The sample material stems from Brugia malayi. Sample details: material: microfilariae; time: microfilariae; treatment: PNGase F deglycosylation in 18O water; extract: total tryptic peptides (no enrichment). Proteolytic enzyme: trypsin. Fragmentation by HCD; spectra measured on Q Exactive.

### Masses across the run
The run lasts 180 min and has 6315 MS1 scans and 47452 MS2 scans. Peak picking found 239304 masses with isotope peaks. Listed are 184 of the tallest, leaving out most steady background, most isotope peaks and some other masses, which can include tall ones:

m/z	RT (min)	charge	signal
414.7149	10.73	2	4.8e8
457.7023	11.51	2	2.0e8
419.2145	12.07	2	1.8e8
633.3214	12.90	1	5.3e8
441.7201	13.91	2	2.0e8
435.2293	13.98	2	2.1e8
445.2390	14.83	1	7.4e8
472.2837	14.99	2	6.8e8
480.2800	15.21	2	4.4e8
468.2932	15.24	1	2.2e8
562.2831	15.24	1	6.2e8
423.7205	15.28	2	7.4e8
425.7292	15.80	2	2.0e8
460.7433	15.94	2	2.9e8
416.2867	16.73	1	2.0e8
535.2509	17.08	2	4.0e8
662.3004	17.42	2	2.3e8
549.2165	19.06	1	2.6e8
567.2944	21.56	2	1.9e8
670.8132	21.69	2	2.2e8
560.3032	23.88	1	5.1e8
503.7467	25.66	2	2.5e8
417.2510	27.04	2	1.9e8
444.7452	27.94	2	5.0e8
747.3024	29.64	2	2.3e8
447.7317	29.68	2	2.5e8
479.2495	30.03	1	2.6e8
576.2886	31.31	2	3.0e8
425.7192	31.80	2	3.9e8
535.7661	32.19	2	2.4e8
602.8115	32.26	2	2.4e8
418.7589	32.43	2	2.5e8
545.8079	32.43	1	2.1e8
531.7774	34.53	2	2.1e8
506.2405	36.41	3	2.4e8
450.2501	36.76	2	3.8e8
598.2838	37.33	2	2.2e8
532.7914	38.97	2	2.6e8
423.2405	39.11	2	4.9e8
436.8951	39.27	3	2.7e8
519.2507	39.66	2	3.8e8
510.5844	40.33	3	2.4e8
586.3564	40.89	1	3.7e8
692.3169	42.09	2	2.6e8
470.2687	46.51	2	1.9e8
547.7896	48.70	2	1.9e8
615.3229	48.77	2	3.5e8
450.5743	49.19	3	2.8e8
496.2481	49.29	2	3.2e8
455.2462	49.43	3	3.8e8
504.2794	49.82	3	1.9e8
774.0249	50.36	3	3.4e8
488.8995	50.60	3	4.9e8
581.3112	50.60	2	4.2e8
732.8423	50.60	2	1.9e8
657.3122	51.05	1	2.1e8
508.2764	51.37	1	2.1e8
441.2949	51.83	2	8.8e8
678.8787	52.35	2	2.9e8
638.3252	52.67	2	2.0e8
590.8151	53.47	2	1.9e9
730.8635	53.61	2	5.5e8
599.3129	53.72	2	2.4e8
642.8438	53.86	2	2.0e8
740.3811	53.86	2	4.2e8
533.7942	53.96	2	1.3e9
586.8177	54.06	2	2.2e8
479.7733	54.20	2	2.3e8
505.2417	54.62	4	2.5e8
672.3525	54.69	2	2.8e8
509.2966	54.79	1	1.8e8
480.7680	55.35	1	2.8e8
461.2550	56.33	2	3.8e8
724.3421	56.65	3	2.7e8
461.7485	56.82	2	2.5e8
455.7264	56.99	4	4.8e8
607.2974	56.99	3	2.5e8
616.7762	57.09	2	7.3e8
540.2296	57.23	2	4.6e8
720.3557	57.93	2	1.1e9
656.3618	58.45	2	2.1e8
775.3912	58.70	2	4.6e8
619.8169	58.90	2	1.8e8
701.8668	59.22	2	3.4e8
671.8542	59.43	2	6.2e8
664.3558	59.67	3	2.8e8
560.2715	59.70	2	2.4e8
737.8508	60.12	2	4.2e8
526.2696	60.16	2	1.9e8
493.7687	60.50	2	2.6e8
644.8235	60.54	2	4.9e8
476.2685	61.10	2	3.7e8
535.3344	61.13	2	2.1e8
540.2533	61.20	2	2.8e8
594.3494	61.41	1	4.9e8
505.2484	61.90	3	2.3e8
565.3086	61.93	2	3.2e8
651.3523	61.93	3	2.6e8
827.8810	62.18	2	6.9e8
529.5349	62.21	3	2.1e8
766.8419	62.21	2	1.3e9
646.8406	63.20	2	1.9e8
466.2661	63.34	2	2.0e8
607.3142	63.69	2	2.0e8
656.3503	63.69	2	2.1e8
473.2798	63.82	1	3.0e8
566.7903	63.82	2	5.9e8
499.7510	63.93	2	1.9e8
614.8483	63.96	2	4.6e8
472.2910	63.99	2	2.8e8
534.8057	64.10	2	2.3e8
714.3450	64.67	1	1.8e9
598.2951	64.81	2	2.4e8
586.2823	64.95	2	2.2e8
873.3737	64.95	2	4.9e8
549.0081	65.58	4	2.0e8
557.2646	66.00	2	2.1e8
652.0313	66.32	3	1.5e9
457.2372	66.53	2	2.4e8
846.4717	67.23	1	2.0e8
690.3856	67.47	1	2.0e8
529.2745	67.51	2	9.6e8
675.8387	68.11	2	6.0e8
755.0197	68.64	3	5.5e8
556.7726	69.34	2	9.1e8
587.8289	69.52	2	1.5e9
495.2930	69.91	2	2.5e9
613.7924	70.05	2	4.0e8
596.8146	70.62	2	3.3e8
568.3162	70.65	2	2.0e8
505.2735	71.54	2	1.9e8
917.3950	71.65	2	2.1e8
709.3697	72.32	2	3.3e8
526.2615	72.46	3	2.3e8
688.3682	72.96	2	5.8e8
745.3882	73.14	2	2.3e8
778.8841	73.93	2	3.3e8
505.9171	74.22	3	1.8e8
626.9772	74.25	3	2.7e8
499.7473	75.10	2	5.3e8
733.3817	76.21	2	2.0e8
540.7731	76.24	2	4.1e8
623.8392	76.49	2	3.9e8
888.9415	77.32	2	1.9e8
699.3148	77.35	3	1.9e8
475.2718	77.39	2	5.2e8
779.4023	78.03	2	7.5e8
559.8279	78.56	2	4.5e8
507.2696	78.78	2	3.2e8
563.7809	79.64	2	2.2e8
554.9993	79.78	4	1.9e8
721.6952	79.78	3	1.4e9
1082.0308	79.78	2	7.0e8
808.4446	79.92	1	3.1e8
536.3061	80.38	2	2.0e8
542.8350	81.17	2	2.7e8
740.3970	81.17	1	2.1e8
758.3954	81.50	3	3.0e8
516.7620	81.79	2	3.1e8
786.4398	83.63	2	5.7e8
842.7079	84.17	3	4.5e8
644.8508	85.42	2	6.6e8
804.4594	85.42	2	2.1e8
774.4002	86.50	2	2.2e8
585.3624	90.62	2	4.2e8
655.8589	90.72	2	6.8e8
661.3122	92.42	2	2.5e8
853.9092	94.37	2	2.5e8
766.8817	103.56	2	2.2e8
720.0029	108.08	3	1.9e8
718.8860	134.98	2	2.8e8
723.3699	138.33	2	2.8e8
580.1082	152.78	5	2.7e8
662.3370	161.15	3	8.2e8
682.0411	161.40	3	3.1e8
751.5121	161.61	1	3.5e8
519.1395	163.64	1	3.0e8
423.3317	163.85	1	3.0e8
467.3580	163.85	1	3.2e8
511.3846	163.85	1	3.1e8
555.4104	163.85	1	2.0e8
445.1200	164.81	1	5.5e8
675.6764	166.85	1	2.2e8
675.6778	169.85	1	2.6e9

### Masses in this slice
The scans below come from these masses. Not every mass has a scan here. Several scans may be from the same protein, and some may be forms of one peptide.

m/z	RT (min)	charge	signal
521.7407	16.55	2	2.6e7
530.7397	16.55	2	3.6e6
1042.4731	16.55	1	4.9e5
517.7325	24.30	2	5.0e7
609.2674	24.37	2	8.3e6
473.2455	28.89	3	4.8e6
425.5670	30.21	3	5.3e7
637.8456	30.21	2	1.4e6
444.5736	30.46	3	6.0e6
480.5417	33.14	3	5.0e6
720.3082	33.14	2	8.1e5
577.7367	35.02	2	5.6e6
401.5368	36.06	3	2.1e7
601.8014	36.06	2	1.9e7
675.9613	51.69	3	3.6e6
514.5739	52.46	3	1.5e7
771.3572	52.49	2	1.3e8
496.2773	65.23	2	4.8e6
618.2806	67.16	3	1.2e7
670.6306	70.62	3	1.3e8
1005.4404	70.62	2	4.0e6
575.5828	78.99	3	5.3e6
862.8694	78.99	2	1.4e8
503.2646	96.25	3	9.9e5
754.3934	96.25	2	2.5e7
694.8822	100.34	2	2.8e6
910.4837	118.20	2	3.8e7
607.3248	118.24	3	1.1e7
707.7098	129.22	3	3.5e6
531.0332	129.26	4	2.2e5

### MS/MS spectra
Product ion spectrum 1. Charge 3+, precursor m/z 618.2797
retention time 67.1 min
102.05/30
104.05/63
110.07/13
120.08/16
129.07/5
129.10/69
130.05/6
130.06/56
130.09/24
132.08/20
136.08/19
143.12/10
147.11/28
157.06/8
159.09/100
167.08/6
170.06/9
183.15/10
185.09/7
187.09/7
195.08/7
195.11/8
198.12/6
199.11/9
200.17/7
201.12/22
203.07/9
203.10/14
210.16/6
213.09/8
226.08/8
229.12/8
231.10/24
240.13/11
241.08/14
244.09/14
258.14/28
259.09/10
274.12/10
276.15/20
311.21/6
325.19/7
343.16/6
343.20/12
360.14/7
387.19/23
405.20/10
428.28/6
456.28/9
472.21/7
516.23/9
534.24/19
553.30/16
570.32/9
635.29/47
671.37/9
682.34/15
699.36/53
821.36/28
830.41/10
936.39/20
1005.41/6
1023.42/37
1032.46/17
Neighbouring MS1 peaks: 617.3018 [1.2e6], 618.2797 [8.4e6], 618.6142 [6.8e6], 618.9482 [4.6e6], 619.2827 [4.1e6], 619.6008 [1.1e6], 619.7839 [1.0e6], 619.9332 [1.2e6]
Annotated peaks:
147.11,y(1) +K
276.15,y(2) +E
405.20,y(3) +E
203.10,y(3)²⁺
534.24,y(4) +E
635.29,y(5) +T
821.36,y(6) +W
936.39,y(7) +D
1023.42,y(8) +S
343.20,b(3) +KVD
456.28,b(4) +L
570.32,b(5) +N
699.36,b(6) +E
830.41,b(7) +M
1032.46,b(9) +SD
129.10,y(1)-H2O
130.09,y(1)-NH3
258.14,y(2)-H2O
387.19,y(3)-H2O
516.23,y(4)-H2O
1005.41,y(8)-H2O
210.16,b(2)-H2O
325.19,b(3)-H2O
553.30,b(5)-NH3
682.34,b(6)-NH3
200.17,a(2)
428.28,a(4)
671.37,a(6)
201.12,internal-DL-CO
203.07,internal-SD
213.09,internal-TE-H2O
226.08,internal-NE-H2O
229.12,internal-DL
231.10,internal-TE
241.08,internal-EE-H2O
244.09,internal-NE
259.09,internal-EE
343.16,internal-DLN
360.14,internal-TEE
102.05,imm(E)
104.05,imm(M)
159.09,imm(W)
Interpretation: KVDLNEMSDWTEEEK (99%)
Protein: Cathepsin L-like cysteine proteinase (Bm-CPL-2, Q8IU32)

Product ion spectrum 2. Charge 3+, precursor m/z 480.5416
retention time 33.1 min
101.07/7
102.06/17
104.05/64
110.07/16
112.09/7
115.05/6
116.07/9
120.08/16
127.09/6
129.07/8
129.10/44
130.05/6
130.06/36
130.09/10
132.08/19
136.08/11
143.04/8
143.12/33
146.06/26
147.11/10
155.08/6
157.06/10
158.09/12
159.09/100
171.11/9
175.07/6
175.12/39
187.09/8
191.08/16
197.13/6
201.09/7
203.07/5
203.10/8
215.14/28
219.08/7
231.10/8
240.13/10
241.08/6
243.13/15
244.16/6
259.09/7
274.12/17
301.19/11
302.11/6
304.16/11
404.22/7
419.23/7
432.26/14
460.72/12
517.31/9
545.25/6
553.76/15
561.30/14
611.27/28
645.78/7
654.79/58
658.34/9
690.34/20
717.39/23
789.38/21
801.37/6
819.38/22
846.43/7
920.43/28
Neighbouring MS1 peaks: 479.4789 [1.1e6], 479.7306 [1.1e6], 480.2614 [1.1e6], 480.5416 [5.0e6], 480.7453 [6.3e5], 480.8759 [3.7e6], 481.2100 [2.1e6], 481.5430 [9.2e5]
Annotated peaks:
175.12,y(1) +R
304.16,y(2) +E
432.26,y(3) +K
561.30,y(4) +E
690.34,y(5) +E
819.38,y(6) +E
920.43,y(7) +T
460.72,y(7)²⁺
553.76,y(8)²⁺ +W
611.27,y(9)²⁺ +D
654.79,y(10)²⁺ +S
219.08,b(2) +MS
158.09,y(1)-NH3
801.37,y(6)-H2O
545.25,y(8)-NH3²⁺
645.78,y(10)-H2O²⁺
191.08,a(2)
175.07,internal-SD-CO
203.07,internal-SD
203.10,internal-TE-CO
231.10,internal-TE
241.08,internal-EE-H2O
259.09,internal-EE
274.12,internal-DW-CO
302.11,internal-DW
102.06,imm(E)
104.05,imm(M)
112.09,imm(R-NH3)
159.09,imm(W)
Interpretation: MSDWTEEEKER (99%)
Protein: Cathepsin L-like cysteine proteinase (Bm-CPL-2, Q8IU32)

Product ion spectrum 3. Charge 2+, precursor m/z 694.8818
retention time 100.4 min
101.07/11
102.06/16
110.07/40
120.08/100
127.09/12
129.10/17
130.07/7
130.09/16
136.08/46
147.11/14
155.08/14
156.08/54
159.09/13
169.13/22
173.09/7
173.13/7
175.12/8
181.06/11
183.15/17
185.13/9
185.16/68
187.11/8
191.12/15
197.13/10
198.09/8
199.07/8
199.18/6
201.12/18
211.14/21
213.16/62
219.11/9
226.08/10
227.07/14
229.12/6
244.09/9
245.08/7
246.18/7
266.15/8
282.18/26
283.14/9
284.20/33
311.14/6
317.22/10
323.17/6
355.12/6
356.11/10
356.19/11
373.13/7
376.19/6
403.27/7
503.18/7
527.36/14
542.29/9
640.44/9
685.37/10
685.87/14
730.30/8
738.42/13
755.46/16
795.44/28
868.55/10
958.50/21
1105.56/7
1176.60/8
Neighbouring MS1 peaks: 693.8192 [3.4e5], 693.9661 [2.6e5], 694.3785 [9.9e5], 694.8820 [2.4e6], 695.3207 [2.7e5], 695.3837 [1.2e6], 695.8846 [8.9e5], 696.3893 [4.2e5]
Annotated peaks:
156.08,y(1) +H
356.19,y(3) +SL
542.29,y(5) +SV
738.42,y(7) +PV
795.44,y(8) +G
958.50,y(9) +Y
1105.56,y(10) +F
1176.60,y(11) +A
213.16,b(2) +VL
284.20,b(3) +A
185.16,a(2)
685.87,precursor-H2O²⁺
127.09,internal-GP-CO
155.08,internal-GP
169.13,internal-PV-CO
173.13,internal-SL-CO
185.13,internal-LA
187.11,internal-VS
191.12,internal-AF-CO
197.13,internal-PV
201.12,internal-SL
219.11,internal-AF
283.14,internal-FY-CO
311.14,internal-FY
110.07,imm(H)
120.08,imm(F)
136.08,imm(Y)
Interpretation: VLAFYGPVSVSLH (99%)
Protein: Cathepsin L-like cysteine proteinase (Bm-CPL-2, Q8IU32)

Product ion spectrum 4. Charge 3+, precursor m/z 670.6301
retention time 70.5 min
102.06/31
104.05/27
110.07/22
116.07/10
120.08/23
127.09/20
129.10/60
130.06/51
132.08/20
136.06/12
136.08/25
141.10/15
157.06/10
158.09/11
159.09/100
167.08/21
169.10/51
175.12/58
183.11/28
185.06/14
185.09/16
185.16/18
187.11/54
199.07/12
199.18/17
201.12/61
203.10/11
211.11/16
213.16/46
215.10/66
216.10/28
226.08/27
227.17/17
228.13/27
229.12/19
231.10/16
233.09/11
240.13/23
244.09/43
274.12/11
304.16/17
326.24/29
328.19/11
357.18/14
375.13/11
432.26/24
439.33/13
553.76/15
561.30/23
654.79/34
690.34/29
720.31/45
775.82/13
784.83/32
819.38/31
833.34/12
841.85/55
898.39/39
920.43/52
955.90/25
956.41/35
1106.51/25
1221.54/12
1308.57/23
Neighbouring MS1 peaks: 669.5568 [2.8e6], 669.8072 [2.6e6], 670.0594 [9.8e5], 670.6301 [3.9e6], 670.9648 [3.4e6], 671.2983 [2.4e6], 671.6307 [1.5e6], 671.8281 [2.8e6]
Relative to scan 2, this peptide measures about 570.27 Da heavier. The peaks in common include that scan's y(2), y(3), y(4), y(5), y(6), y(7), y(8)²⁺ and y(10)²⁺.
Annotated peaks:
175.12,y(1) +R
304.16,y(2) +E
432.26,y(3) +K
561.30,y(4) +E
690.34,y(5) +E
819.38,y(6) +E
920.43,y(7) +T
1106.51,y(8) +W
553.76,y(8)²⁺
1221.54,y(9) +D
1308.57,y(10) +S
654.79,y(10)²⁺
720.31,y(11)²⁺ +M
784.83,y(12)²⁺ +E
841.85,y(13)²⁺ +N
898.39,y(14)²⁺ +L
955.90,y(15)²⁺ +D
215.10,b(2) +VD
328.19,b(3) +L
158.09,y(1)-NH3
775.82,y(12)-H2O²⁺
833.34,y(13)-NH3²⁺
187.11,a(2)
201.12,internal-DL-CO
203.10,internal-TE-CO
216.10,internal-NE-CO
226.08,internal-NE-H2O
228.13,internal-LN
229.12,internal-DL
231.10,internal-TE
244.09,internal-NE
357.18,internal-LNE
375.13,internal-NEM
102.06,imm(E)
104.05,imm(M)
159.09,imm(W)
956.41,y(15)²⁺ 13C
Interpretation: VDLNEMSDWTEEEKER (99%)
Protein: Cathepsin L-like cysteine proteinase (Bm-CPL-2, Q8IU32)

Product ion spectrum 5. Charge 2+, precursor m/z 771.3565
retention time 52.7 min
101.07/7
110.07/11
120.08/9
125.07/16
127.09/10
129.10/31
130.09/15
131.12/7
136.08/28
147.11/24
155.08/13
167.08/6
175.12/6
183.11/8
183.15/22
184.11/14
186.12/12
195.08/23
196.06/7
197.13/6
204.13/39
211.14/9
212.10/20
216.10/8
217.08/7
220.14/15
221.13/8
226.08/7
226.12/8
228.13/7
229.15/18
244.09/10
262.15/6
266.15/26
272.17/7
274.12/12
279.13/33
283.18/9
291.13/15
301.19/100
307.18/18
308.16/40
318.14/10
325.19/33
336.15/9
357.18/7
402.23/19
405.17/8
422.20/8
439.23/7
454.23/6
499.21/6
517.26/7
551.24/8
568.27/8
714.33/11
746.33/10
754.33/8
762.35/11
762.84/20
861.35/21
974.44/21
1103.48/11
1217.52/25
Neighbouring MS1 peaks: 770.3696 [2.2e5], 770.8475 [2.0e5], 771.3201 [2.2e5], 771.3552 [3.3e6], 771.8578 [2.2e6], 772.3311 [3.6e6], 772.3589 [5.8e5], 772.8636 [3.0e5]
Annotated peaks:
147.11,y(1) +K
204.13,y(2) +G
301.19,y(3) +P
402.23,y(4) +T
517.26,y(5) +D
746.33,y(7) +ND
861.35,y(8) +D
974.44,y(9) +L
1103.48,y(10) +E
1217.52,y(11) +N
714.33,y(13)²⁺ +PL
212.10,b(2) +NP
325.19,b(3) +L
439.23,b(4) +N
568.27,b(5) +E
129.10,y(1)-H2O
130.09,y(1)-NH3
186.12,y(2)-H2O
283.18,y(3)-H2O
195.08,b(2)-NH3
307.18,b(3)-H2O
308.16,b(3)-NH3
422.20,b(4)-NH3
551.24,b(5)-NH3
184.11,a(2)
762.35,precursor-H2O²⁺
762.84,precursor-NH3²⁺
127.09,internal-PG-CO
155.08,internal-PG
183.15,internal-PL-CO
211.14,internal-PL
216.10,internal-NE-CO
217.08,internal-DT
226.08,internal-NE-H2O
228.13,internal-LN
244.09,internal-NE
357.18,internal-LNE
454.23,internal-PLNE
Interpretation: NPLNELDNDDTPGK (99%)
Protein: Cathepsin L-like cysteine proteinase (Bm-CPL-2, Q8IU32)

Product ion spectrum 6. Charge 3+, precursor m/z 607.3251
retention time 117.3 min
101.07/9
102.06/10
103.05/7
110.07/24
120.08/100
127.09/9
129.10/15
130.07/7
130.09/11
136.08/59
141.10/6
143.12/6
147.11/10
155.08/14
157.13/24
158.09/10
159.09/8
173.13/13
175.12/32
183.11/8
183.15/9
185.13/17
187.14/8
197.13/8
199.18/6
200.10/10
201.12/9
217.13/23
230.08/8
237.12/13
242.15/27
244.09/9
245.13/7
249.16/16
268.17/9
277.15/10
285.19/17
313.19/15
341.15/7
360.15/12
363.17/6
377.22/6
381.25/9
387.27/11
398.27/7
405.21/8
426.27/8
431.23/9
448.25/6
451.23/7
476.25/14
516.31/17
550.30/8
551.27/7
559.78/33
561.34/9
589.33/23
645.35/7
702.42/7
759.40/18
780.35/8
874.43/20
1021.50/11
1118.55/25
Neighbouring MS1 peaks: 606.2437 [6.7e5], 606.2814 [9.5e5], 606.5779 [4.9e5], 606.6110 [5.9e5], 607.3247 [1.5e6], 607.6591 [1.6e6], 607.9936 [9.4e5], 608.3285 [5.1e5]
Annotated peaks:
175.12,y(1) +R
387.27,y(3) +VL
516.31,y(4) +E
645.35,y(5) +E
759.40,y(6) +N
874.43,y(7) +D
1021.50,y(8) +F
1118.55,y(9) +P
559.78,y(9)²⁺
185.13,b(2) +LA
242.15,b(3) +G
313.19,b(4) +A
426.27,b(5) +I
589.33,b(6) +Y
702.42,b(7) +L
158.09,y(1)-NH3
551.27,y(9)-NH3²⁺
157.13,a(2)
285.19,a(4)
398.27,a(5)
561.34,a(6)
200.10,internal-AGA
217.13,internal-PF-CO
230.08,internal-DN
244.09,internal-NE
245.13,internal-PF
249.16,internal-IY-CO
277.15,internal-IY
360.15,internal-PFD
405.21,internal-GAIY
102.06,imm(E)
120.08,imm(F)
136.08,imm(Y)
Interpretation: LAGAIYLPFDNEEVLR (99%)
Protein: Cathepsin L-like cysteine proteinase (Bm-CPL-2, Q8IU32)

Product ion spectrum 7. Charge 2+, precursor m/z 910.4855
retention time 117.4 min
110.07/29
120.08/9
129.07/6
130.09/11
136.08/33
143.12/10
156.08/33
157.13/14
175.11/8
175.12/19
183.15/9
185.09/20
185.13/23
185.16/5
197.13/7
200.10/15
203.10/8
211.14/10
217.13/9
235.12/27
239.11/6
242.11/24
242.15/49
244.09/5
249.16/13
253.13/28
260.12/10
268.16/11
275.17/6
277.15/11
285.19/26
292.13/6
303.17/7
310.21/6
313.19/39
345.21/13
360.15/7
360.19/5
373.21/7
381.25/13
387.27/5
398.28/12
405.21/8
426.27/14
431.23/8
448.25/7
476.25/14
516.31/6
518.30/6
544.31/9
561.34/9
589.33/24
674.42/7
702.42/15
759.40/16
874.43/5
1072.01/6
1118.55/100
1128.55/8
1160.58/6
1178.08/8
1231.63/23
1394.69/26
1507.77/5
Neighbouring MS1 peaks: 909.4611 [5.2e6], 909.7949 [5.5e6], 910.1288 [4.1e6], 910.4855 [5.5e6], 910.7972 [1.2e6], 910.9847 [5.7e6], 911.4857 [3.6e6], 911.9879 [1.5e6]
The same neutral mass as scan 6, in a different charge state and at about the same time. Shared peaks include scan 6's b(6), b(7), y(1), y(3), y(4), y(6), y(7) and y(9).
Annotated peaks:
175.12,y(1) +R
387.27,y(3) +VL
516.31,y(4) +E
759.40,y(6) +NE
874.43,y(7) +D
1118.55,y(9) +PF
1231.63,y(10) +L
1394.69,y(11) +Y
1507.77,y(12) +I
185.13,b(2) +LA
242.15,b(3) +G
313.19,b(4) +A
426.27,b(5) +I
589.33,b(6) +Y
702.42,b(7) +L
157.13,a(2)
285.19,a(4)
398.28,a(5)
561.34,a(6)
674.42,a(7)
129.07,internal-AG
183.15,internal-LP-CO
200.10,internal-AGA
211.14,internal-LP
244.09,internal-NE
249.16,internal-IY-CO
277.15,internal-IY
360.15,internal-PFD
405.21,internal-GAIY
120.08,imm(F)
136.08,imm(Y)
Interpretation: LAGAIYLPFDNEEVLR (99%)
Protein: Cathepsin L-like cysteine proteinase (Bm-CPL-2, Q8IU32)

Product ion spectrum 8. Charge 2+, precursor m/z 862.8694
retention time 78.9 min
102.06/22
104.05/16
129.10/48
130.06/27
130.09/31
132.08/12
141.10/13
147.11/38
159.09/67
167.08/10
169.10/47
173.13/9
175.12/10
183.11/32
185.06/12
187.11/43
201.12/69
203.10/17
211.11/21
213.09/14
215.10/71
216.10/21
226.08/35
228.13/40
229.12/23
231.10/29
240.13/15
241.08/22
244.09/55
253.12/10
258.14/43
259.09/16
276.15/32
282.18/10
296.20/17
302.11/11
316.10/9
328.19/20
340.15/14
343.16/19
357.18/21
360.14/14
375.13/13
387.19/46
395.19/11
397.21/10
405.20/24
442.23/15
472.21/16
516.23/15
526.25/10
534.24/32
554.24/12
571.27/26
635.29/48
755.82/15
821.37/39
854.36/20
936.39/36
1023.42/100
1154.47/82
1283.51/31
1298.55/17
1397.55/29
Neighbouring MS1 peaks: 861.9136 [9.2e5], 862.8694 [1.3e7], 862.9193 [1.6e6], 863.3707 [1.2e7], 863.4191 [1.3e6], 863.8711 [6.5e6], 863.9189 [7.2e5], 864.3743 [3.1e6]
Against scan 1, the neutral mass is about 128.09 Da lighter. Recurring here: that scan's y(1), y(2), y(3), y(4), y(5), y(6), y(7) and y(8). Shifted by that mass: that scan's b(3) to 215.10 (b(2) here), b(4) to 328.19 (b(3) here), b(5) to 442.23 (b(4) here), b(6) to 571.27 (b(5) here).
Annotated peaks:
147.11,y(1) +K
276.15,y(2) +E
405.20,y(3) +E
534.24,y(4) +E
635.29,y(5) +T
821.37,y(6) +W
936.39,y(7) +D
1023.42,y(8) +S
1154.47,y(9) +M
1283.51,y(10) +E
1397.55,y(11) +N
755.82,y(12)²⁺ +L
215.10,b(2) +VD
328.19,b(3) +L
442.23,b(4) +N
571.27,b(5) +E
129.10,y(1)-H2O
130.09,y(1)-NH3
258.14,y(2)-H2O
387.19,y(3)-H2O
516.23,y(4)-H2O
554.24,b(5)-NH3
187.11,a(2)
854.36,precursor-NH3²⁺
201.12,internal-DL-CO
203.10,internal-TE-CO
213.09,internal-TE-H2O
216.10,internal-NE-CO
226.08,internal-NE-H2O
228.13,internal-LN
229.12,internal-DL
231.10,internal-TE
241.08,internal-EE-H2O
244.09,internal-NE
259.09,internal-EE
302.11,internal-DW
343.16,internal-DLN
357.18,internal-LNE
360.14,internal-TEE
375.13,internal-NEM
472.21,internal-DLNE
102.06,imm(E)
104.05,imm(M)
159.09,imm(W)
Interpretation: VDLNEMSDWTEEEK (99%)
Protein: Cathepsin L-like cysteine proteinase (Bm-CPL-2, Q8IU32)

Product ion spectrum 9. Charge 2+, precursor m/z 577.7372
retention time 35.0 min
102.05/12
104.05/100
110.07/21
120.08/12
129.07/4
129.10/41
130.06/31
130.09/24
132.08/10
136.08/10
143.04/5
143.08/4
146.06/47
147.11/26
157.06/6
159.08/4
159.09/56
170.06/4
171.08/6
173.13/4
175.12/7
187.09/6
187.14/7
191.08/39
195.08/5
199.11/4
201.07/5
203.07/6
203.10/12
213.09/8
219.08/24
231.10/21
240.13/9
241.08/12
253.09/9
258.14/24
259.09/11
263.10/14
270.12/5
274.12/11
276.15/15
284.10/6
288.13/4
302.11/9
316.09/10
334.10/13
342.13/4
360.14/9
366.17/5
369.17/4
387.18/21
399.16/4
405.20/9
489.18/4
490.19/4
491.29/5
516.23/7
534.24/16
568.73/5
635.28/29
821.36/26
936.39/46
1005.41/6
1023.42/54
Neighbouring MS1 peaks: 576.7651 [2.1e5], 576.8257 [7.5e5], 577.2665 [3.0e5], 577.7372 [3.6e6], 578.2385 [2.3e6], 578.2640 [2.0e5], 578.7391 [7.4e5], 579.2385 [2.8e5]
Against scan 2, the neutral mass is about 285.14 Da lighter. Shared peaks include scan 2's b(2). Shifted by that mass: scan 2's y(3) to 147.11 (y(1) here), y(4) to 276.15 (y(2) here), y(5) to 405.20 (y(3) here), y(6) to 534.24 (y(4) here), y(7) to 635.28 (y(5) here).
Annotated peaks:
147.11,y(1) +K
276.15,y(2) +E
405.20,y(3) +E
534.24,y(4) +E
635.28,y(5) +T
821.36,y(6) +W
936.39,y(7) +D
1023.42,y(8) +S
219.08,b(2) +MS
334.10,b(3) +D
129.10,y(1)-H2O
130.09,y(1)-NH3
258.14,y(2)-H2O
387.18,y(3)-H2O
516.23,y(4)-H2O
1005.41,y(8)-H2O
201.07,b(2)-H2O
316.09,b(3)-H2O
191.08,a(2)
568.73,precursor-H2O²⁺
203.07,internal-SD
203.10,internal-TE-CO
213.09,internal-TE-H2O
231.10,internal-TE
241.08,internal-EE-H2O
259.09,internal-EE
270.12,internal-WT-H2O
274.12,internal-DW-CO
288.13,internal-WT
302.11,internal-DW
342.13,internal-TEE-H2O
360.14,internal-TEE
489.18,internal-TEEE
490.19,internal-SDWT
102.05,imm(E)
104.05,imm(M)
159.09,imm(W)
Interpretation: MSDWTEEEK (99%)
Protein: Cathepsin L-like cysteine proteinase (Bm-CPL-2, Q8IU32)

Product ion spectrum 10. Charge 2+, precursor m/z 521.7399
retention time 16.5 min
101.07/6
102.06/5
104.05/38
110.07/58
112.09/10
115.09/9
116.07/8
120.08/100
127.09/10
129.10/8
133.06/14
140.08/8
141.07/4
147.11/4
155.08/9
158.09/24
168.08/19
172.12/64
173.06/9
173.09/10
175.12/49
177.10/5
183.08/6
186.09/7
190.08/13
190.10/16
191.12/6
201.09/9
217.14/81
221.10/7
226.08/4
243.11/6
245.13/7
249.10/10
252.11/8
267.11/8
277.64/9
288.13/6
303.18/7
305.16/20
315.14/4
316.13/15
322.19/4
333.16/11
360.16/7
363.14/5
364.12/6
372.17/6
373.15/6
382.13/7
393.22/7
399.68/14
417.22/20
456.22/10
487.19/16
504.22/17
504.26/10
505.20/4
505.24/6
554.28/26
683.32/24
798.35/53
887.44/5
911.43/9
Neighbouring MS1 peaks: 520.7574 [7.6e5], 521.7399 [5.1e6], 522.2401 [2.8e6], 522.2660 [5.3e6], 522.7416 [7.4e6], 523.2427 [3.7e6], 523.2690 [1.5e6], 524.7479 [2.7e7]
Annotated peaks:
175.12,y(1) +R
303.18,y(2) +Q
417.22,y(3) +N
554.28,y(4) +H
277.64,y(4)²⁺
683.32,y(5) +E
798.35,y(6) +D
399.68,y(6)²⁺
911.43,y(7) +I
456.22,y(7)²⁺
245.13,b(2) +MI
360.16,b(3) +D
158.09,y(1)-NH3
333.16,y(5)-H2O²⁺
217.14,a(2)
243.11,internal-NQ
249.10,internal-EH-H2O
252.11,internal-HN
267.11,internal-EH
364.12,internal-DEH-H2O
382.13,internal-DEH
101.07,imm(Q)
102.06,imm(E)
104.05,imm(M)
110.07,imm(H)
112.09,imm(R-NH3)
Interpretation: MIDEHNQR (99%)
Protein: Cathepsin L-like cysteine proteinase (Bm-CPL-2, Q8IU32)

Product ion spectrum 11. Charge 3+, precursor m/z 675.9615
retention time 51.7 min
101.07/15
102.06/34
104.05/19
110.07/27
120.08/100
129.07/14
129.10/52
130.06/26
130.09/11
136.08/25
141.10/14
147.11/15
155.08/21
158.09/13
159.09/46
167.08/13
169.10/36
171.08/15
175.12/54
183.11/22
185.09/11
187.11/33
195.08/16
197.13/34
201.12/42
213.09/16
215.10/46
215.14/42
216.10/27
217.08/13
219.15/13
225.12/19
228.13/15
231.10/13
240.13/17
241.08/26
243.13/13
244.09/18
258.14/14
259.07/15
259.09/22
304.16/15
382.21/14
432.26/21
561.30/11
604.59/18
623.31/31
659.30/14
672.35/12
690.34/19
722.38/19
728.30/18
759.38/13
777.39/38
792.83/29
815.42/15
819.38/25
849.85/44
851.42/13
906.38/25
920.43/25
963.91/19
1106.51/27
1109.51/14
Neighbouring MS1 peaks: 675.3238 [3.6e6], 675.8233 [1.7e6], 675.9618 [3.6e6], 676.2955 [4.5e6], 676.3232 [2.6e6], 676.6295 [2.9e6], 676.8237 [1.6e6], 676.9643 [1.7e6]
Compared with scan 4, this peptide measures about 15.99 Da heavier. Shared peaks include scan 4's y(1), y(2), y(3), y(4), y(5), y(6), y(7) and y(8). Shifted by that mass, divided by the ion's charge: that scan's y(11)²⁺ to 728.30, y(12)²⁺ to 792.83, y(13)²⁺ to 849.85, y(14)²⁺ to 906.38, y(15)²⁺ to 963.91.
Annotated peaks:
175.12,y(1) +R
304.16,y(2) +E
432.26,y(3) +K
561.30,y(4) +E
690.34,y(5) +E
819.38,y(6) +E
920.43,y(7) +T
1106.51,y(8) +W
728.30,y(11)²⁺ +M[+15.9949]SD
792.83,y(12)²⁺ +E
849.85,y(13)²⁺ +N
906.38,y(14)²⁺ +L
604.59,y(14)³⁺
963.91,y(15)²⁺ +D
215.10,b(2) +VD
158.09,y(1)-NH3
187.11,a(2)
102.06,imm(E)
104.05,imm(M)
159.09,imm(W)
Interpretation: VDLNEM[+15.9949]SDWTEEEKER (99%)
Protein: Cathepsin L-like cysteine proteinase (Bm-CPL-2, Q8IU32)

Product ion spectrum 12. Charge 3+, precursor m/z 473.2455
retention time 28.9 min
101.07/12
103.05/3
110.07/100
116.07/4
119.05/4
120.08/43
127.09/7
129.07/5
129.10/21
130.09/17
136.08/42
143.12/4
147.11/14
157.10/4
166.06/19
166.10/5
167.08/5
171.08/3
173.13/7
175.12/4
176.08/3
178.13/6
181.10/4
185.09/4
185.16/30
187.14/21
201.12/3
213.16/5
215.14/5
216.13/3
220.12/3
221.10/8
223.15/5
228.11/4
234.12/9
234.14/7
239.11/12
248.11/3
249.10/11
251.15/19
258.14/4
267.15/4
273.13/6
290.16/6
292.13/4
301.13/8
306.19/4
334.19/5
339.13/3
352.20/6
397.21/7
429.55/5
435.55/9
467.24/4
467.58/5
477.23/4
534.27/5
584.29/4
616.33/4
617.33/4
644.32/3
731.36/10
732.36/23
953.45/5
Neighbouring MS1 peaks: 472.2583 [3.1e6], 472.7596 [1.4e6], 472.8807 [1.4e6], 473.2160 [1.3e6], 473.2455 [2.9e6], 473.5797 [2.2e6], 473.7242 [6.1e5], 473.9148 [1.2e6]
Annotated peaks:
147.11,y(1) +K
234.14,y(2) +S
397.21,y(3) +Y
534.27,y(4) +H
953.45,y(7) +YQQ
477.23,y(7)²⁺
584.29,y(9)²⁺ +TL
435.55,y(10)³⁺ +H
251.15,b(2) +IH
352.20,b(3) +T
129.10,y(1)-H2O
130.09,y(1)-NH3
216.13,y(2)-H2O
644.32,y(5)-H2O
334.19,b(3)-H2O
223.15,a(2)
467.24,precursor-H2O³⁺
187.14,internal-TL-CO
215.14,internal-TL
221.10,internal-HT-H2O
239.11,internal-HT
273.13,internal-HY-CO
292.13,internal-YQ
301.13,internal-HY
101.07,imm(Q)
110.07,imm(H)
136.08,imm(Y)
467.58,precursor-H2O³⁺ 13C
Interpretation: IHTLYQQHYSK (99%)
Protein: Cathepsin L-like cysteine proteinase (Bm-CPL-2, Q8IU32)

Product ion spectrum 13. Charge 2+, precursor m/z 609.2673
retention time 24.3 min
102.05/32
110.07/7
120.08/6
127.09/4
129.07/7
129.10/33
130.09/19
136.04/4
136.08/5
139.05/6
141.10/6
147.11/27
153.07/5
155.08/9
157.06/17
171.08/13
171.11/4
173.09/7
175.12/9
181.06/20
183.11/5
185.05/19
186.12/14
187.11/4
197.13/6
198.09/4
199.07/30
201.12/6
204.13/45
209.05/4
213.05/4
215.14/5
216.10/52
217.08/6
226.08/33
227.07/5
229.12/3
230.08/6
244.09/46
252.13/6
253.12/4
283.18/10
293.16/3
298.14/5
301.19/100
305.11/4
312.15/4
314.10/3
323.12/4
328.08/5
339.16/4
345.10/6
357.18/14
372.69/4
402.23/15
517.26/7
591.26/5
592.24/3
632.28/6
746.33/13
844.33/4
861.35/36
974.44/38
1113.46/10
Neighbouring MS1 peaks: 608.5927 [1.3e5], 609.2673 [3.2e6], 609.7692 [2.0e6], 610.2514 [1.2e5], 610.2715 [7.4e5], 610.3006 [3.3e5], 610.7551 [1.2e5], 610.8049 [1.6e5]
Against scan 5, the neutral mass is about 324.18 Da lighter. Shared peaks include that scan's y(1), y(2), y(3), y(4), y(5), y(7), y(8) and y(9). Shifted by that mass: scan 5's b(5) to 244.09 (b(2) here).
Annotated peaks:
147.11,y(1) +K
204.13,y(2) +G
301.19,y(3) +P
402.23,y(4) +T
517.26,y(5) +D
632.28,y(6) +D
746.33,y(7) +N
861.35,y(8) +D
974.44,y(9) +L
244.09,b(2) +NE
357.18,b(3) +L
129.10,y(1)-H2O
130.09,y(1)-NH3
186.12,y(2)-H2O
187.11,y(2)-NH3
283.18,y(3)-H2O
844.33,y(8)-NH3
226.08,b(2)-H2O
227.07,b(2)-NH3
339.16,b(3)-H2O
216.10,a(2)
127.09,internal-PG-CO
155.08,internal-PG
199.07,internal-DT-H2O
201.12,internal-LD-CO
217.08,internal-DT
229.12,internal-LD
230.08,internal-DN
345.10,internal-DND
102.05,imm(E)
Interpretation: NELDNDDTPGK (99%)
Protein: Cathepsin L-like cysteine proteinase (Bm-CPL-2, Q8IU32)

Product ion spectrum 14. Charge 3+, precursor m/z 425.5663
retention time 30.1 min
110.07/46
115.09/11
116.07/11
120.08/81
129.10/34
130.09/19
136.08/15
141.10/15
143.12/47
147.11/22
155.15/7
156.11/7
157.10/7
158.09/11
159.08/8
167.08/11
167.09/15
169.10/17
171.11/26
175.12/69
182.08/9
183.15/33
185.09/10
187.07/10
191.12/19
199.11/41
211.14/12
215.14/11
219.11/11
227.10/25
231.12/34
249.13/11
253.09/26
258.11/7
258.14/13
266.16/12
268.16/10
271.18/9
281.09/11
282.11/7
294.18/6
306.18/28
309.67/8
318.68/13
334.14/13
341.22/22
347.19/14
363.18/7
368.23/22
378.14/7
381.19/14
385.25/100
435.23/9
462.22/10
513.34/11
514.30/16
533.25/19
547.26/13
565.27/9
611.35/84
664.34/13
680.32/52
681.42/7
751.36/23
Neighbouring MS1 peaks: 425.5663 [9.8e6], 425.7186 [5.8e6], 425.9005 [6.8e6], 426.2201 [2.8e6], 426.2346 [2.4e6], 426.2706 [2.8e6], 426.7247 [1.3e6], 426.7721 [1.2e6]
Annotated peaks:
175.12,y(1) +R
385.25,y(3) +PI
514.30,y(4) +E
611.35,y(5) +P
306.18,y(5)²⁺
266.16,b(2) +KH
381.19,b(3) +D
565.27,b(5) +PS
664.34,b(6) +V
158.09,y(1)-NH3
271.18,y(2)-NH3
368.23,y(3)-NH3
249.13,b(2)-NH3
363.18,b(3)-H2O
547.26,b(5)-H2O
110.07,imm(H)
Interpretation: KHDPSVPEPIR (99%)
Protein: Cathepsin L-like cysteine proteinase (Bm-CPL-2, Q8IU32)

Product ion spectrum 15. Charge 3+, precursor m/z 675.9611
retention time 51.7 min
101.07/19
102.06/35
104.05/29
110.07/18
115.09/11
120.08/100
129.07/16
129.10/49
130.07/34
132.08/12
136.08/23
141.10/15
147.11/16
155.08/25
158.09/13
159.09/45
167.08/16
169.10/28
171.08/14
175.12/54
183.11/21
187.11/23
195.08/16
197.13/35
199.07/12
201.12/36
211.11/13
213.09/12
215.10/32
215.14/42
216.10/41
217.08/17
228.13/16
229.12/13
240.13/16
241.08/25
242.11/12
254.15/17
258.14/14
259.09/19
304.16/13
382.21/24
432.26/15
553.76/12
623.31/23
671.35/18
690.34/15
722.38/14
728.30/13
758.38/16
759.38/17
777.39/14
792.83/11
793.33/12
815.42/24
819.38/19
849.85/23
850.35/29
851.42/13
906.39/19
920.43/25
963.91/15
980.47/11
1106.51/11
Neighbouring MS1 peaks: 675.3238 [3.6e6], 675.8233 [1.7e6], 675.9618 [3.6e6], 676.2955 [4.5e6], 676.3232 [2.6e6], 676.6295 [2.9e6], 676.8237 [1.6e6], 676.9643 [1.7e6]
Same precursor as scan 11 and at about the same time. Recurring here: scan 11's y(6), y(7), y(8), y(11)²⁺, y(12)²⁺, y(13)²⁺, y(14)²⁺ and y(15)²⁺.
Annotated peaks:
175.12,y(1) +R
304.16,y(2) +E
432.26,y(3) +K
690.34,y(5) +EE
819.38,y(6) +E
920.43,y(7) +T
1106.51,y(8) +W
553.76,y(8)²⁺
728.30,y(11)²⁺ +M[+15.9949]SD
792.83,y(12)²⁺ +E
849.85,y(13)²⁺ +N
906.39,y(14)²⁺ +L
963.91,y(15)²⁺ +D
215.10,b(2) +VD
158.09,y(1)-NH3
187.11,a(2)
102.06,imm(E)
104.05,imm(M)
159.09,imm(W)
793.33,y(12)²⁺ 13C
850.35,y(13)²⁺ 13C
Interpretation: VDLNEM[+15.9949]SDWTEEEKER (99%)
Protein: Cathepsin L-like cysteine proteinase (Bm-CPL-2, Q8IU32)

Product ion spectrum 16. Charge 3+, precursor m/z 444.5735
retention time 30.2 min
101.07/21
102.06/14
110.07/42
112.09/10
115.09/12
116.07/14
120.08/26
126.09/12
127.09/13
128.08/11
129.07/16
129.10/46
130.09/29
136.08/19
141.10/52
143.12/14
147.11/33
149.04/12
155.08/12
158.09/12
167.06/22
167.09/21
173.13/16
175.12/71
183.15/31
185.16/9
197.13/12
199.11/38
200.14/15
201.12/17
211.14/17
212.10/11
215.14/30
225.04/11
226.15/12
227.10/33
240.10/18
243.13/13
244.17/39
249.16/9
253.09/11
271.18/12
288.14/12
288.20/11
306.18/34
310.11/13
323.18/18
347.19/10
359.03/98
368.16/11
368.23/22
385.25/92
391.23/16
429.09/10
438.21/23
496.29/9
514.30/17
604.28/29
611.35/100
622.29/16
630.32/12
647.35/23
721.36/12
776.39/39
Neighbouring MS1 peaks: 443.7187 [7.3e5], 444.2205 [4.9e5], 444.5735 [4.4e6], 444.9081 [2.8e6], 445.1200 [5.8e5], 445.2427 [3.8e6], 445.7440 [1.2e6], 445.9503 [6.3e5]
Compared with scan 14, this peptide measures about 57.02 Da heavier. Shared peaks include that scan's y(1), y(3), y(4), y(5) and y(5)²⁺. Shifted by that mass: that scan's b(2) to 323.18, b(3) to 438.21, b(5) to 622.29, b(6) to 721.36.
Annotated peaks:
175.12,y(1) +R
288.20,y(2) +I
385.25,y(3) +P
514.30,y(4) +E
611.35,y(5) +P
306.18,y(5)²⁺
323.18,b(2) +KH[+57.0215]
438.21,b(3) +D
622.29,b(5) +PS
721.36,b(6) +V
158.09,y(1)-NH3
271.18,y(2)-NH3
368.23,y(3)-NH3
496.29,y(4)-H2O
604.28,b(5)-H2O
102.06,imm(E)
110.07,imm(H)
112.09,imm(R-NH3)
Interpretation: KH[+57.0215]DPSVPEPIR (75%)
Protein: Cathepsin L-like cysteine proteinase (Bm-CPL-2, Q8IU32), if the peptide is right

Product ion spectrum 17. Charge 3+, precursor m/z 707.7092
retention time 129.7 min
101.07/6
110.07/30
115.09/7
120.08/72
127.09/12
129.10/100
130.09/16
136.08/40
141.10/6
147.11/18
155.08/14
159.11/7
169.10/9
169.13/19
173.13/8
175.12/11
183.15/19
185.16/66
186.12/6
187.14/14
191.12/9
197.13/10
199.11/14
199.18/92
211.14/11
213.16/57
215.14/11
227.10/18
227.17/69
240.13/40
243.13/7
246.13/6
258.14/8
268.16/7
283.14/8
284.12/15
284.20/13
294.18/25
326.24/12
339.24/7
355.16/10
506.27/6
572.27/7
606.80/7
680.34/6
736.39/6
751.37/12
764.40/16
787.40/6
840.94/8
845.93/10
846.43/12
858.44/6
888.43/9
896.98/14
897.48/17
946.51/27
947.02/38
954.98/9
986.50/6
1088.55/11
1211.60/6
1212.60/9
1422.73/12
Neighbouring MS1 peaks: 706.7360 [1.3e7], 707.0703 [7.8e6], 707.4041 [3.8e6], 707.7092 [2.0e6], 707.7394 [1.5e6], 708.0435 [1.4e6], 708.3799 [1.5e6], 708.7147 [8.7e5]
Against scan 3, this peptide measures about 732.36 Da heavier. Shared peaks include that scan's b(2) and b(3). Moved by the same mass: scan 3's y(1) to 888.43 (y(8) here), y(3) to 1088.55 (y(10) here).
Annotated peaks:
175.12,y(1) +R
506.27,y(4) +PSF
680.34,y(6) +SS
751.37,y(7) +A
888.43,y(8) +H
1088.55,y(10) +SL
764.40,y(15)²⁺
845.93,y(16)²⁺ +Y
954.98,y(18)²⁺ +AF
213.16,b(2) +VL
284.20,b(3) +A
185.16,a(2)
110.07,imm(H)
120.08,imm(F)
136.08,imm(Y)
846.43,y(16)²⁺ 13C
Interpretation: VLAFYGPVSVSLHASSPSFR (99%)
Protein: Cathepsin L-like cysteine proteinase (Bm-CPL-2, Q8IU32)

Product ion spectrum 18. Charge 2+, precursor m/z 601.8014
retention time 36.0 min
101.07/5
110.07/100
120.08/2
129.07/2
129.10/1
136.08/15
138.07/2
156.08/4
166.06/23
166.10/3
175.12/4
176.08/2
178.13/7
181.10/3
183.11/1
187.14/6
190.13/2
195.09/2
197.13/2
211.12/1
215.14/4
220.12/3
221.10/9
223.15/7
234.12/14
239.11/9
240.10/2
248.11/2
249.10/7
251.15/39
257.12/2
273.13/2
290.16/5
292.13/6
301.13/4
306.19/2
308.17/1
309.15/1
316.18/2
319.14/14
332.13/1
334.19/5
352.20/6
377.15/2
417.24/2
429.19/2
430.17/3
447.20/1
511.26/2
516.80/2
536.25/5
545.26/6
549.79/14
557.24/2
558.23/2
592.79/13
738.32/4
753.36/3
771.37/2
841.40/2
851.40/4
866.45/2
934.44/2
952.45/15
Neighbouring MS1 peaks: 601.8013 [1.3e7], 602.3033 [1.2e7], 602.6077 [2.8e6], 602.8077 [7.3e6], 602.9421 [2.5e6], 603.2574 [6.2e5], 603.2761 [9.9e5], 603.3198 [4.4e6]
Compared with scan 12, the neutral mass is about 215.13 Da lighter. The peaks in common include scan 12's b(2) and b(3). Moved by the same mass: scan 12's y(4) to 319.14 (y(2) here), y(7) to 738.32 (y(5) here).
Annotated peaks:
319.14,y(2) +HY
447.20,y(3) +Q
738.32,y(5) +YQ
851.40,y(6) +L
952.45,y(7) +T
545.26,y(8)²⁺ +H
251.15,b(2) +IH
352.20,b(3) +T
511.26,b(8)²⁺
301.13,y(2)-H2O
429.19,y(3)-H2O
430.17,y(3)-NH3
557.24,y(4)-H2O
558.23,y(4)-NH3
934.44,y(7)-H2O
536.25,y(8)-H2O²⁺
334.19,b(3)-H2O
866.45,b(7)-H2O
223.15,a(2)
592.79,precursor-H2O²⁺
187.14,internal-TL-CO
197.13,internal-TL-H2O
211.12,internal-HT-CO
215.14,internal-TL
221.10,internal-HT-H2O
239.11,internal-HT
257.12,internal-QQ
292.13,internal-YQ
101.07,imm(Q)
110.07,imm(H)
136.08,imm(Y)
Interpretation: IHTLYQQHY (99%)
Protein: Cathepsin L-like cysteine proteinase (Bm-CPL-2, Q8IU32)

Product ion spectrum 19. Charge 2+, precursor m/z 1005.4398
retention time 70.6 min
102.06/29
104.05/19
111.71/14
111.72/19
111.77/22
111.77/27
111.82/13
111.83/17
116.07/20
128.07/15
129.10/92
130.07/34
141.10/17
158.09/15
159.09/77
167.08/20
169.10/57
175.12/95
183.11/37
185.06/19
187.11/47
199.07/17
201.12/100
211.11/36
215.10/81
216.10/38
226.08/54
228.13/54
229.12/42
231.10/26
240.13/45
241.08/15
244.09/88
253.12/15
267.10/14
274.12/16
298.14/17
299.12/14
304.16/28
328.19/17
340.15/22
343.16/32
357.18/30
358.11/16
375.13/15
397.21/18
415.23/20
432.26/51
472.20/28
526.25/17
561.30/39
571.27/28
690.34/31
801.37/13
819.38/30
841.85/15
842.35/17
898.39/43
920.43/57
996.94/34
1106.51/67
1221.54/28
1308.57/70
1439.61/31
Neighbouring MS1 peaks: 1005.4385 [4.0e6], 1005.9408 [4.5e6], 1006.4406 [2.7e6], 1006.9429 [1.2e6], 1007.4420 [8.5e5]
The same neutral mass as scan 4, at another charge and at about the same time. The peaks in common include that scan's y(5), y(6), y(7), y(8), y(9), y(10), y(13)²⁺ and y(14)²⁺.
Annotated peaks:
175.12,y(1) +R
304.16,y(2) +E
432.26,y(3) +K
561.30,y(4) +E
690.34,y(5) +E
819.38,y(6) +E
920.43,y(7) +T
1106.51,y(8) +W
1221.54,y(9) +D
1308.57,y(10) +S
1439.61,y(11) +M
841.85,y(13)²⁺ +NE
898.39,y(14)²⁺ +L
215.10,b(2) +VD
328.19,b(3) +L
571.27,b(5) +NE
158.09,y(1)-NH3
415.23,y(3)-NH3
801.37,y(6)-H2O
187.11,a(2)
201.12,internal-DL-CO
216.10,internal-NE-CO
226.08,internal-NE-H2O
228.13,internal-LN
229.12,internal-DL
231.10,internal-TE
244.09,internal-NE
343.16,internal-DLN
357.18,internal-LNE
375.13,internal-NEM
472.20,internal-DLNE
102.06,imm(E)
104.05,imm(M)
159.09,imm(W)
842.35,y(13)²⁺ 13C
Interpretation: VDLNEMSDWTEEEKER (99%)
Protein: Cathepsin L-like cysteine proteinase (Bm-CPL-2, Q8IU32)

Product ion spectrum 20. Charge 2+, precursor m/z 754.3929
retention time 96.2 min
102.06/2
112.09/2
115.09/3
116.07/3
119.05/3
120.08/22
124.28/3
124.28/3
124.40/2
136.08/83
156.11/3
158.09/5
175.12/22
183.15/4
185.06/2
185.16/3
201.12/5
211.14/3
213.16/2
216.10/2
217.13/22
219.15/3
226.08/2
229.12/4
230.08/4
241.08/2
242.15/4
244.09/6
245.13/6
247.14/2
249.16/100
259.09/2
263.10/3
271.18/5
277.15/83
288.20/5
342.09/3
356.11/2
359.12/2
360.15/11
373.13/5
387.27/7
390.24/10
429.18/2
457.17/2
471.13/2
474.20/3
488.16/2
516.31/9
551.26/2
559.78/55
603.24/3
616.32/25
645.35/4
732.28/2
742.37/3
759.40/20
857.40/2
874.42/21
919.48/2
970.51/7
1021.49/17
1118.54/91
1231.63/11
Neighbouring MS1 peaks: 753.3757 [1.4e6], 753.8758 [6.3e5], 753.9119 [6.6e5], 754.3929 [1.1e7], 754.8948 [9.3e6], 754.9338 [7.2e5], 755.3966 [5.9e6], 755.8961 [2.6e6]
Against scan 6, the neutral mass is about 312.18 Da lighter. Recurring here: that scan's y(3), y(4), y(5), y(6), y(7), y(8), y(9) and y(9)²⁺. Moved by the same mass: scan 6's b(6) to 277.15 (b(2) here), b(7) to 390.24 (b(3) here).
Annotated peaks:
175.12,y(1) +R
288.20,y(2) +L
387.27,y(3) +V
516.31,y(4) +E
645.35,y(5) +E
759.40,y(6) +N
874.42,y(7) +D
1021.49,y(8) +F
1118.54,y(9) +P
559.78,y(9)²⁺
1231.63,y(10) +L
616.32,y(10)²⁺
277.15,b(2) +IY
390.24,b(3) +L
158.09,y(1)-NH3
271.18,y(2)-NH3
742.37,y(6)-NH3
857.40,y(7)-NH3
551.26,y(9)-NH3²⁺
249.16,a(2)
183.15,internal-LP-CO
185.16,internal-VL-CO
201.12,internal-EV-CO
211.14,internal-LP
213.16,internal-VL
216.10,internal-NE-CO
217.13,internal-PF-CO
226.08,internal-NE-H2O
229.12,internal-EV
230.08,internal-DN
241.08,internal-EE-H2O
244.09,internal-NE
245.13,internal-PF
259.09,internal-EE
263.10,internal-FD
359.12,internal-DNE
360.15,internal-PFD
373.13,internal-NEE
474.20,internal-PFDN
488.16,internal-DNEE
603.24,internal-PFDNE
732.28,internal-PFDNEE
102.06,imm(E)
112.09,imm(R-NH3)
120.08,imm(F)
136.08,imm(Y)
Interpretation: IYLPFDNEEVLR (99%)
Protein: Cathepsin L-like cysteine proteinase (Bm-CPL-2, Q8IU32)

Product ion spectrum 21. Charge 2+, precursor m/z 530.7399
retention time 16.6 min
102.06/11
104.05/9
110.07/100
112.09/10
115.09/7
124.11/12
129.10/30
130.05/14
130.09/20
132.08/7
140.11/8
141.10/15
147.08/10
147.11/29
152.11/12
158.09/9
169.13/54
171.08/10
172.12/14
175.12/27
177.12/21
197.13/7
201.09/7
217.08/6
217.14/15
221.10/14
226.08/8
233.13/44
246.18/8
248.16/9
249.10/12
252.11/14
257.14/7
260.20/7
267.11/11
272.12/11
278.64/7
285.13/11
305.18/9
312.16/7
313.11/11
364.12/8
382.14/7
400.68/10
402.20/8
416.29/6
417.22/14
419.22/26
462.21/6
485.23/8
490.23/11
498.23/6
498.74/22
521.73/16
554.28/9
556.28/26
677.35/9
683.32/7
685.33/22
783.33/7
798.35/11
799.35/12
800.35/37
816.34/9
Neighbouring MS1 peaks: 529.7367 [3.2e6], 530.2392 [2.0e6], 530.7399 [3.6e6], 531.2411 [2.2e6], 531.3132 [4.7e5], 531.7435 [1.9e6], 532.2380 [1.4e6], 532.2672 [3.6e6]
Annotated peaks:
175.12,y(1) +R
417.22,y(3) +NQ
554.28,y(4) +H
683.32,y(5) +E
798.35,y(6) +D
158.09,y(1)-NH3
197.13,b(2)-CH4SO
312.16,b(3)-CH4SO
233.13,a(2)
364.12,internal-DEH-H2O
382.14,internal-DEH
102.06,imm(E)
104.05,imm(M)
110.07,imm(H)
112.09,imm(R-NH3)
799.35,y(6) 13C
800.35,y(6) 13C2
Interpretation: M[+15.9949]IDEHNQR with an M+2 precursor (85%)
Protein: Cathepsin L-like cysteine proteinase (Bm-CPL-2, Q8IU32)

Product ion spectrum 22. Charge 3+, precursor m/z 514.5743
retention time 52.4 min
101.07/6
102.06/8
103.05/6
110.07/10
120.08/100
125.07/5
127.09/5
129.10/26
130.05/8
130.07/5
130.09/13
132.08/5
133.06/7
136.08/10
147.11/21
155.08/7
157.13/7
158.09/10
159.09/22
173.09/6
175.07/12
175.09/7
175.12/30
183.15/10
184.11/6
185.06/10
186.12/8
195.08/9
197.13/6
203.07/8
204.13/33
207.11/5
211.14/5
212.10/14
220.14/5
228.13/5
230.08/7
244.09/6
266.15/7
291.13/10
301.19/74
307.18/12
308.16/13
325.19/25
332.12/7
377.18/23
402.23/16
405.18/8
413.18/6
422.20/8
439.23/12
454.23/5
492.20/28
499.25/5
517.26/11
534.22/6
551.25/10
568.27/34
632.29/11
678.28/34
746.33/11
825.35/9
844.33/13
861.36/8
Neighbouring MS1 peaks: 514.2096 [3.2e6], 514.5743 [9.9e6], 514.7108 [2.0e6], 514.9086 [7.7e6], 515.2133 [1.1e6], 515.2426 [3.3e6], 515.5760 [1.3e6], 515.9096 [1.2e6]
The same neutral mass as scan 5, at another charge and at about the same time. Recurring here: scan 5's b(5), y(1), y(2), y(3), y(4), y(5), y(7) and y(8).
Annotated peaks:
147.11,y(1) +K
204.13,y(2) +G
301.19,y(3) +P
402.23,y(4) +T
517.26,y(5) +D
632.29,y(6) +D
746.33,y(7) +N
861.36,y(8) +D
212.10,b(2) +NP
325.19,b(3) +L
439.23,b(4) +N
568.27,b(5) +E
129.10,y(1)-H2O
130.09,y(1)-NH3
186.12,y(2)-H2O
499.25,y(5)-H2O
844.33,y(8)-NH3
195.08,b(2)-NH3
307.18,b(3)-H2O
308.16,b(3)-NH3
422.20,b(4)-NH3
551.25,b(5)-NH3
184.11,a(2)
127.09,internal-PG-CO
155.08,internal-PG
183.15,internal-PL-CO
211.14,internal-PL
228.13,internal-LN
230.08,internal-DN
244.09,internal-NE
454.23,internal-PLNE
102.06,imm(E)
Interpretation: NPLNELDNDDTPGK (99%)
Protein: Cathepsin L-like cysteine proteinase (Bm-CPL-2, Q8IU32)

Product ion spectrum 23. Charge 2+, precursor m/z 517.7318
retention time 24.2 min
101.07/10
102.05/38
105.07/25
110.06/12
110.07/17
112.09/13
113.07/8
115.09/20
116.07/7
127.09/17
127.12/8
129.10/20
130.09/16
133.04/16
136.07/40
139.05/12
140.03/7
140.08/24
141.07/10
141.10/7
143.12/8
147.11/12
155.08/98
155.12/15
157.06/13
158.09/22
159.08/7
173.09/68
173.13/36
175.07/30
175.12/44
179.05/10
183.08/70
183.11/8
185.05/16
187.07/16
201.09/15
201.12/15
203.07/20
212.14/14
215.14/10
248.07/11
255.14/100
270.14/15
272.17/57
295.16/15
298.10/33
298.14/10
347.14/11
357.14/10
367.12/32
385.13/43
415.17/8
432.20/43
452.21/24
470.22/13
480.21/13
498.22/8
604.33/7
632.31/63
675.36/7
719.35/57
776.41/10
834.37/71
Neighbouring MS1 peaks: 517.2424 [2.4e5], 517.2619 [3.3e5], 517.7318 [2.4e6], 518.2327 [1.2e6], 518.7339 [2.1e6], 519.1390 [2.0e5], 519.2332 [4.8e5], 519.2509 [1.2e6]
Annotated peaks:
175.12,y(1) +R
272.17,y(2) +P
432.20,y(3) +C[+57.0215]
632.31,y(5) +IS
719.35,y(6) +S
834.37,y(7) +D
201.09,b(2) +EA
158.09,y(1)-NH3
255.14,y(2)-NH3
415.17,y(3)-NH3
183.08,b(2)-H2O
298.10,b(3)-H2O
385.13,b(4)-H2O
498.22,b(5)-H2O
102.05,a(1)
173.09,a(2)
159.08,internal-AD-CO
173.13,internal-SI-CO
175.07,internal-DS-CO
183.11,internal-SI-H2O
185.05,internal-DS-H2O
187.07,internal-AD
201.12,internal-SI
203.07,internal-DS
248.07,internal-SC[+57.0215]
112.09,imm(R-NH3)
133.04,imm(C(cam))
Interpretation: EADSISC[+57.0215]PR (99%)
Protein: Cathepsin L-like cysteine proteinase (Bm-CPL-2, Q8IU32)

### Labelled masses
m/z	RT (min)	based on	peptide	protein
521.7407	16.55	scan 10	MIDEHNQR	Bm-CPL-2
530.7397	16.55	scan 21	M[+15.9949]IDEHNQR with an M+2 precursor	Bm-CPL-2
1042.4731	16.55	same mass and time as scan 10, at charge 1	MIDEHNQR	Bm-CPL-2
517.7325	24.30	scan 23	EADSISC[+57.0215]PR	Bm-CPL-2
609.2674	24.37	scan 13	NELDNDDTPGK	Bm-CPL-2
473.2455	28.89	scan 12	IHTLYQQHYSK	Bm-CPL-2
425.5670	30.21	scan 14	KHDPSVPEPIR	Bm-CPL-2
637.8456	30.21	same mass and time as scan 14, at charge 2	KHDPSVPEPIR	Bm-CPL-2
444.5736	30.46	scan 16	KH[+57.0215]DPSVPEPIR (uncertain)	Bm-CPL-2, if the peptide is right
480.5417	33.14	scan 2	MSDWTEEEKER	Bm-CPL-2
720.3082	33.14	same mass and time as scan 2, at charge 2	MSDWTEEEKER	Bm-CPL-2
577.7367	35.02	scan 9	MSDWTEEEK	Bm-CPL-2
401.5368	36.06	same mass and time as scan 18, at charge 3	IHTLYQQHY	Bm-CPL-2
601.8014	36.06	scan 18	IHTLYQQHY	Bm-CPL-2
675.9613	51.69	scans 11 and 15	VDLNEM[+15.9949]SDWTEEEKER	Bm-CPL-2
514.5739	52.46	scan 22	NPLNELDNDDTPGK	Bm-CPL-2
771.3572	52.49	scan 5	NPLNELDNDDTPGK	Bm-CPL-2
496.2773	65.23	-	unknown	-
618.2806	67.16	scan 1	KVDLNEMSDWTEEEK	Bm-CPL-2
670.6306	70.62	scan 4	VDLNEMSDWTEEEKER	Bm-CPL-2
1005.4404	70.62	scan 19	VDLNEMSDWTEEEKER	Bm-CPL-2
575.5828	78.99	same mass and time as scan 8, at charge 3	VDLNEMSDWTEEEK	Bm-CPL-2
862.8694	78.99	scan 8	VDLNEMSDWTEEEK	Bm-CPL-2
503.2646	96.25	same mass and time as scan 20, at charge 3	IYLPFDNEEVLR	Bm-CPL-2
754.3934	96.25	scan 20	IYLPFDNEEVLR	Bm-CPL-2
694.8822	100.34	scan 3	VLAFYGPVSVSLH	Bm-CPL-2
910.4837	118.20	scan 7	LAGAIYLPFDNEEVLR	Bm-CPL-2
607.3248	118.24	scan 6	LAGAIYLPFDNEEVLR	Bm-CPL-2
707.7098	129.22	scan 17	VLAFYGPVSVSLHASSPSFR	Bm-CPL-2
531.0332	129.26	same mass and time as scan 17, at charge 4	VLAFYGPVSVSLHASSPSFR	Bm-CPL-2

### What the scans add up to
- Scans 1, 2, 3, 4, 5, 6, 7, 8, 9, 10, 11, 12, 13, 14, 15, 17, 18, 19, 20, 21, 22 and 23: 16 peptides of Cathepsin L-like cysteine proteinase (Bm-CPL-2, Q8IU32). These scans cover residues 19-43, 54-64, 74-81, 90-106, 225-233, 243-258 and 260-279 of its 353 residues. Scan 16 may belong here too.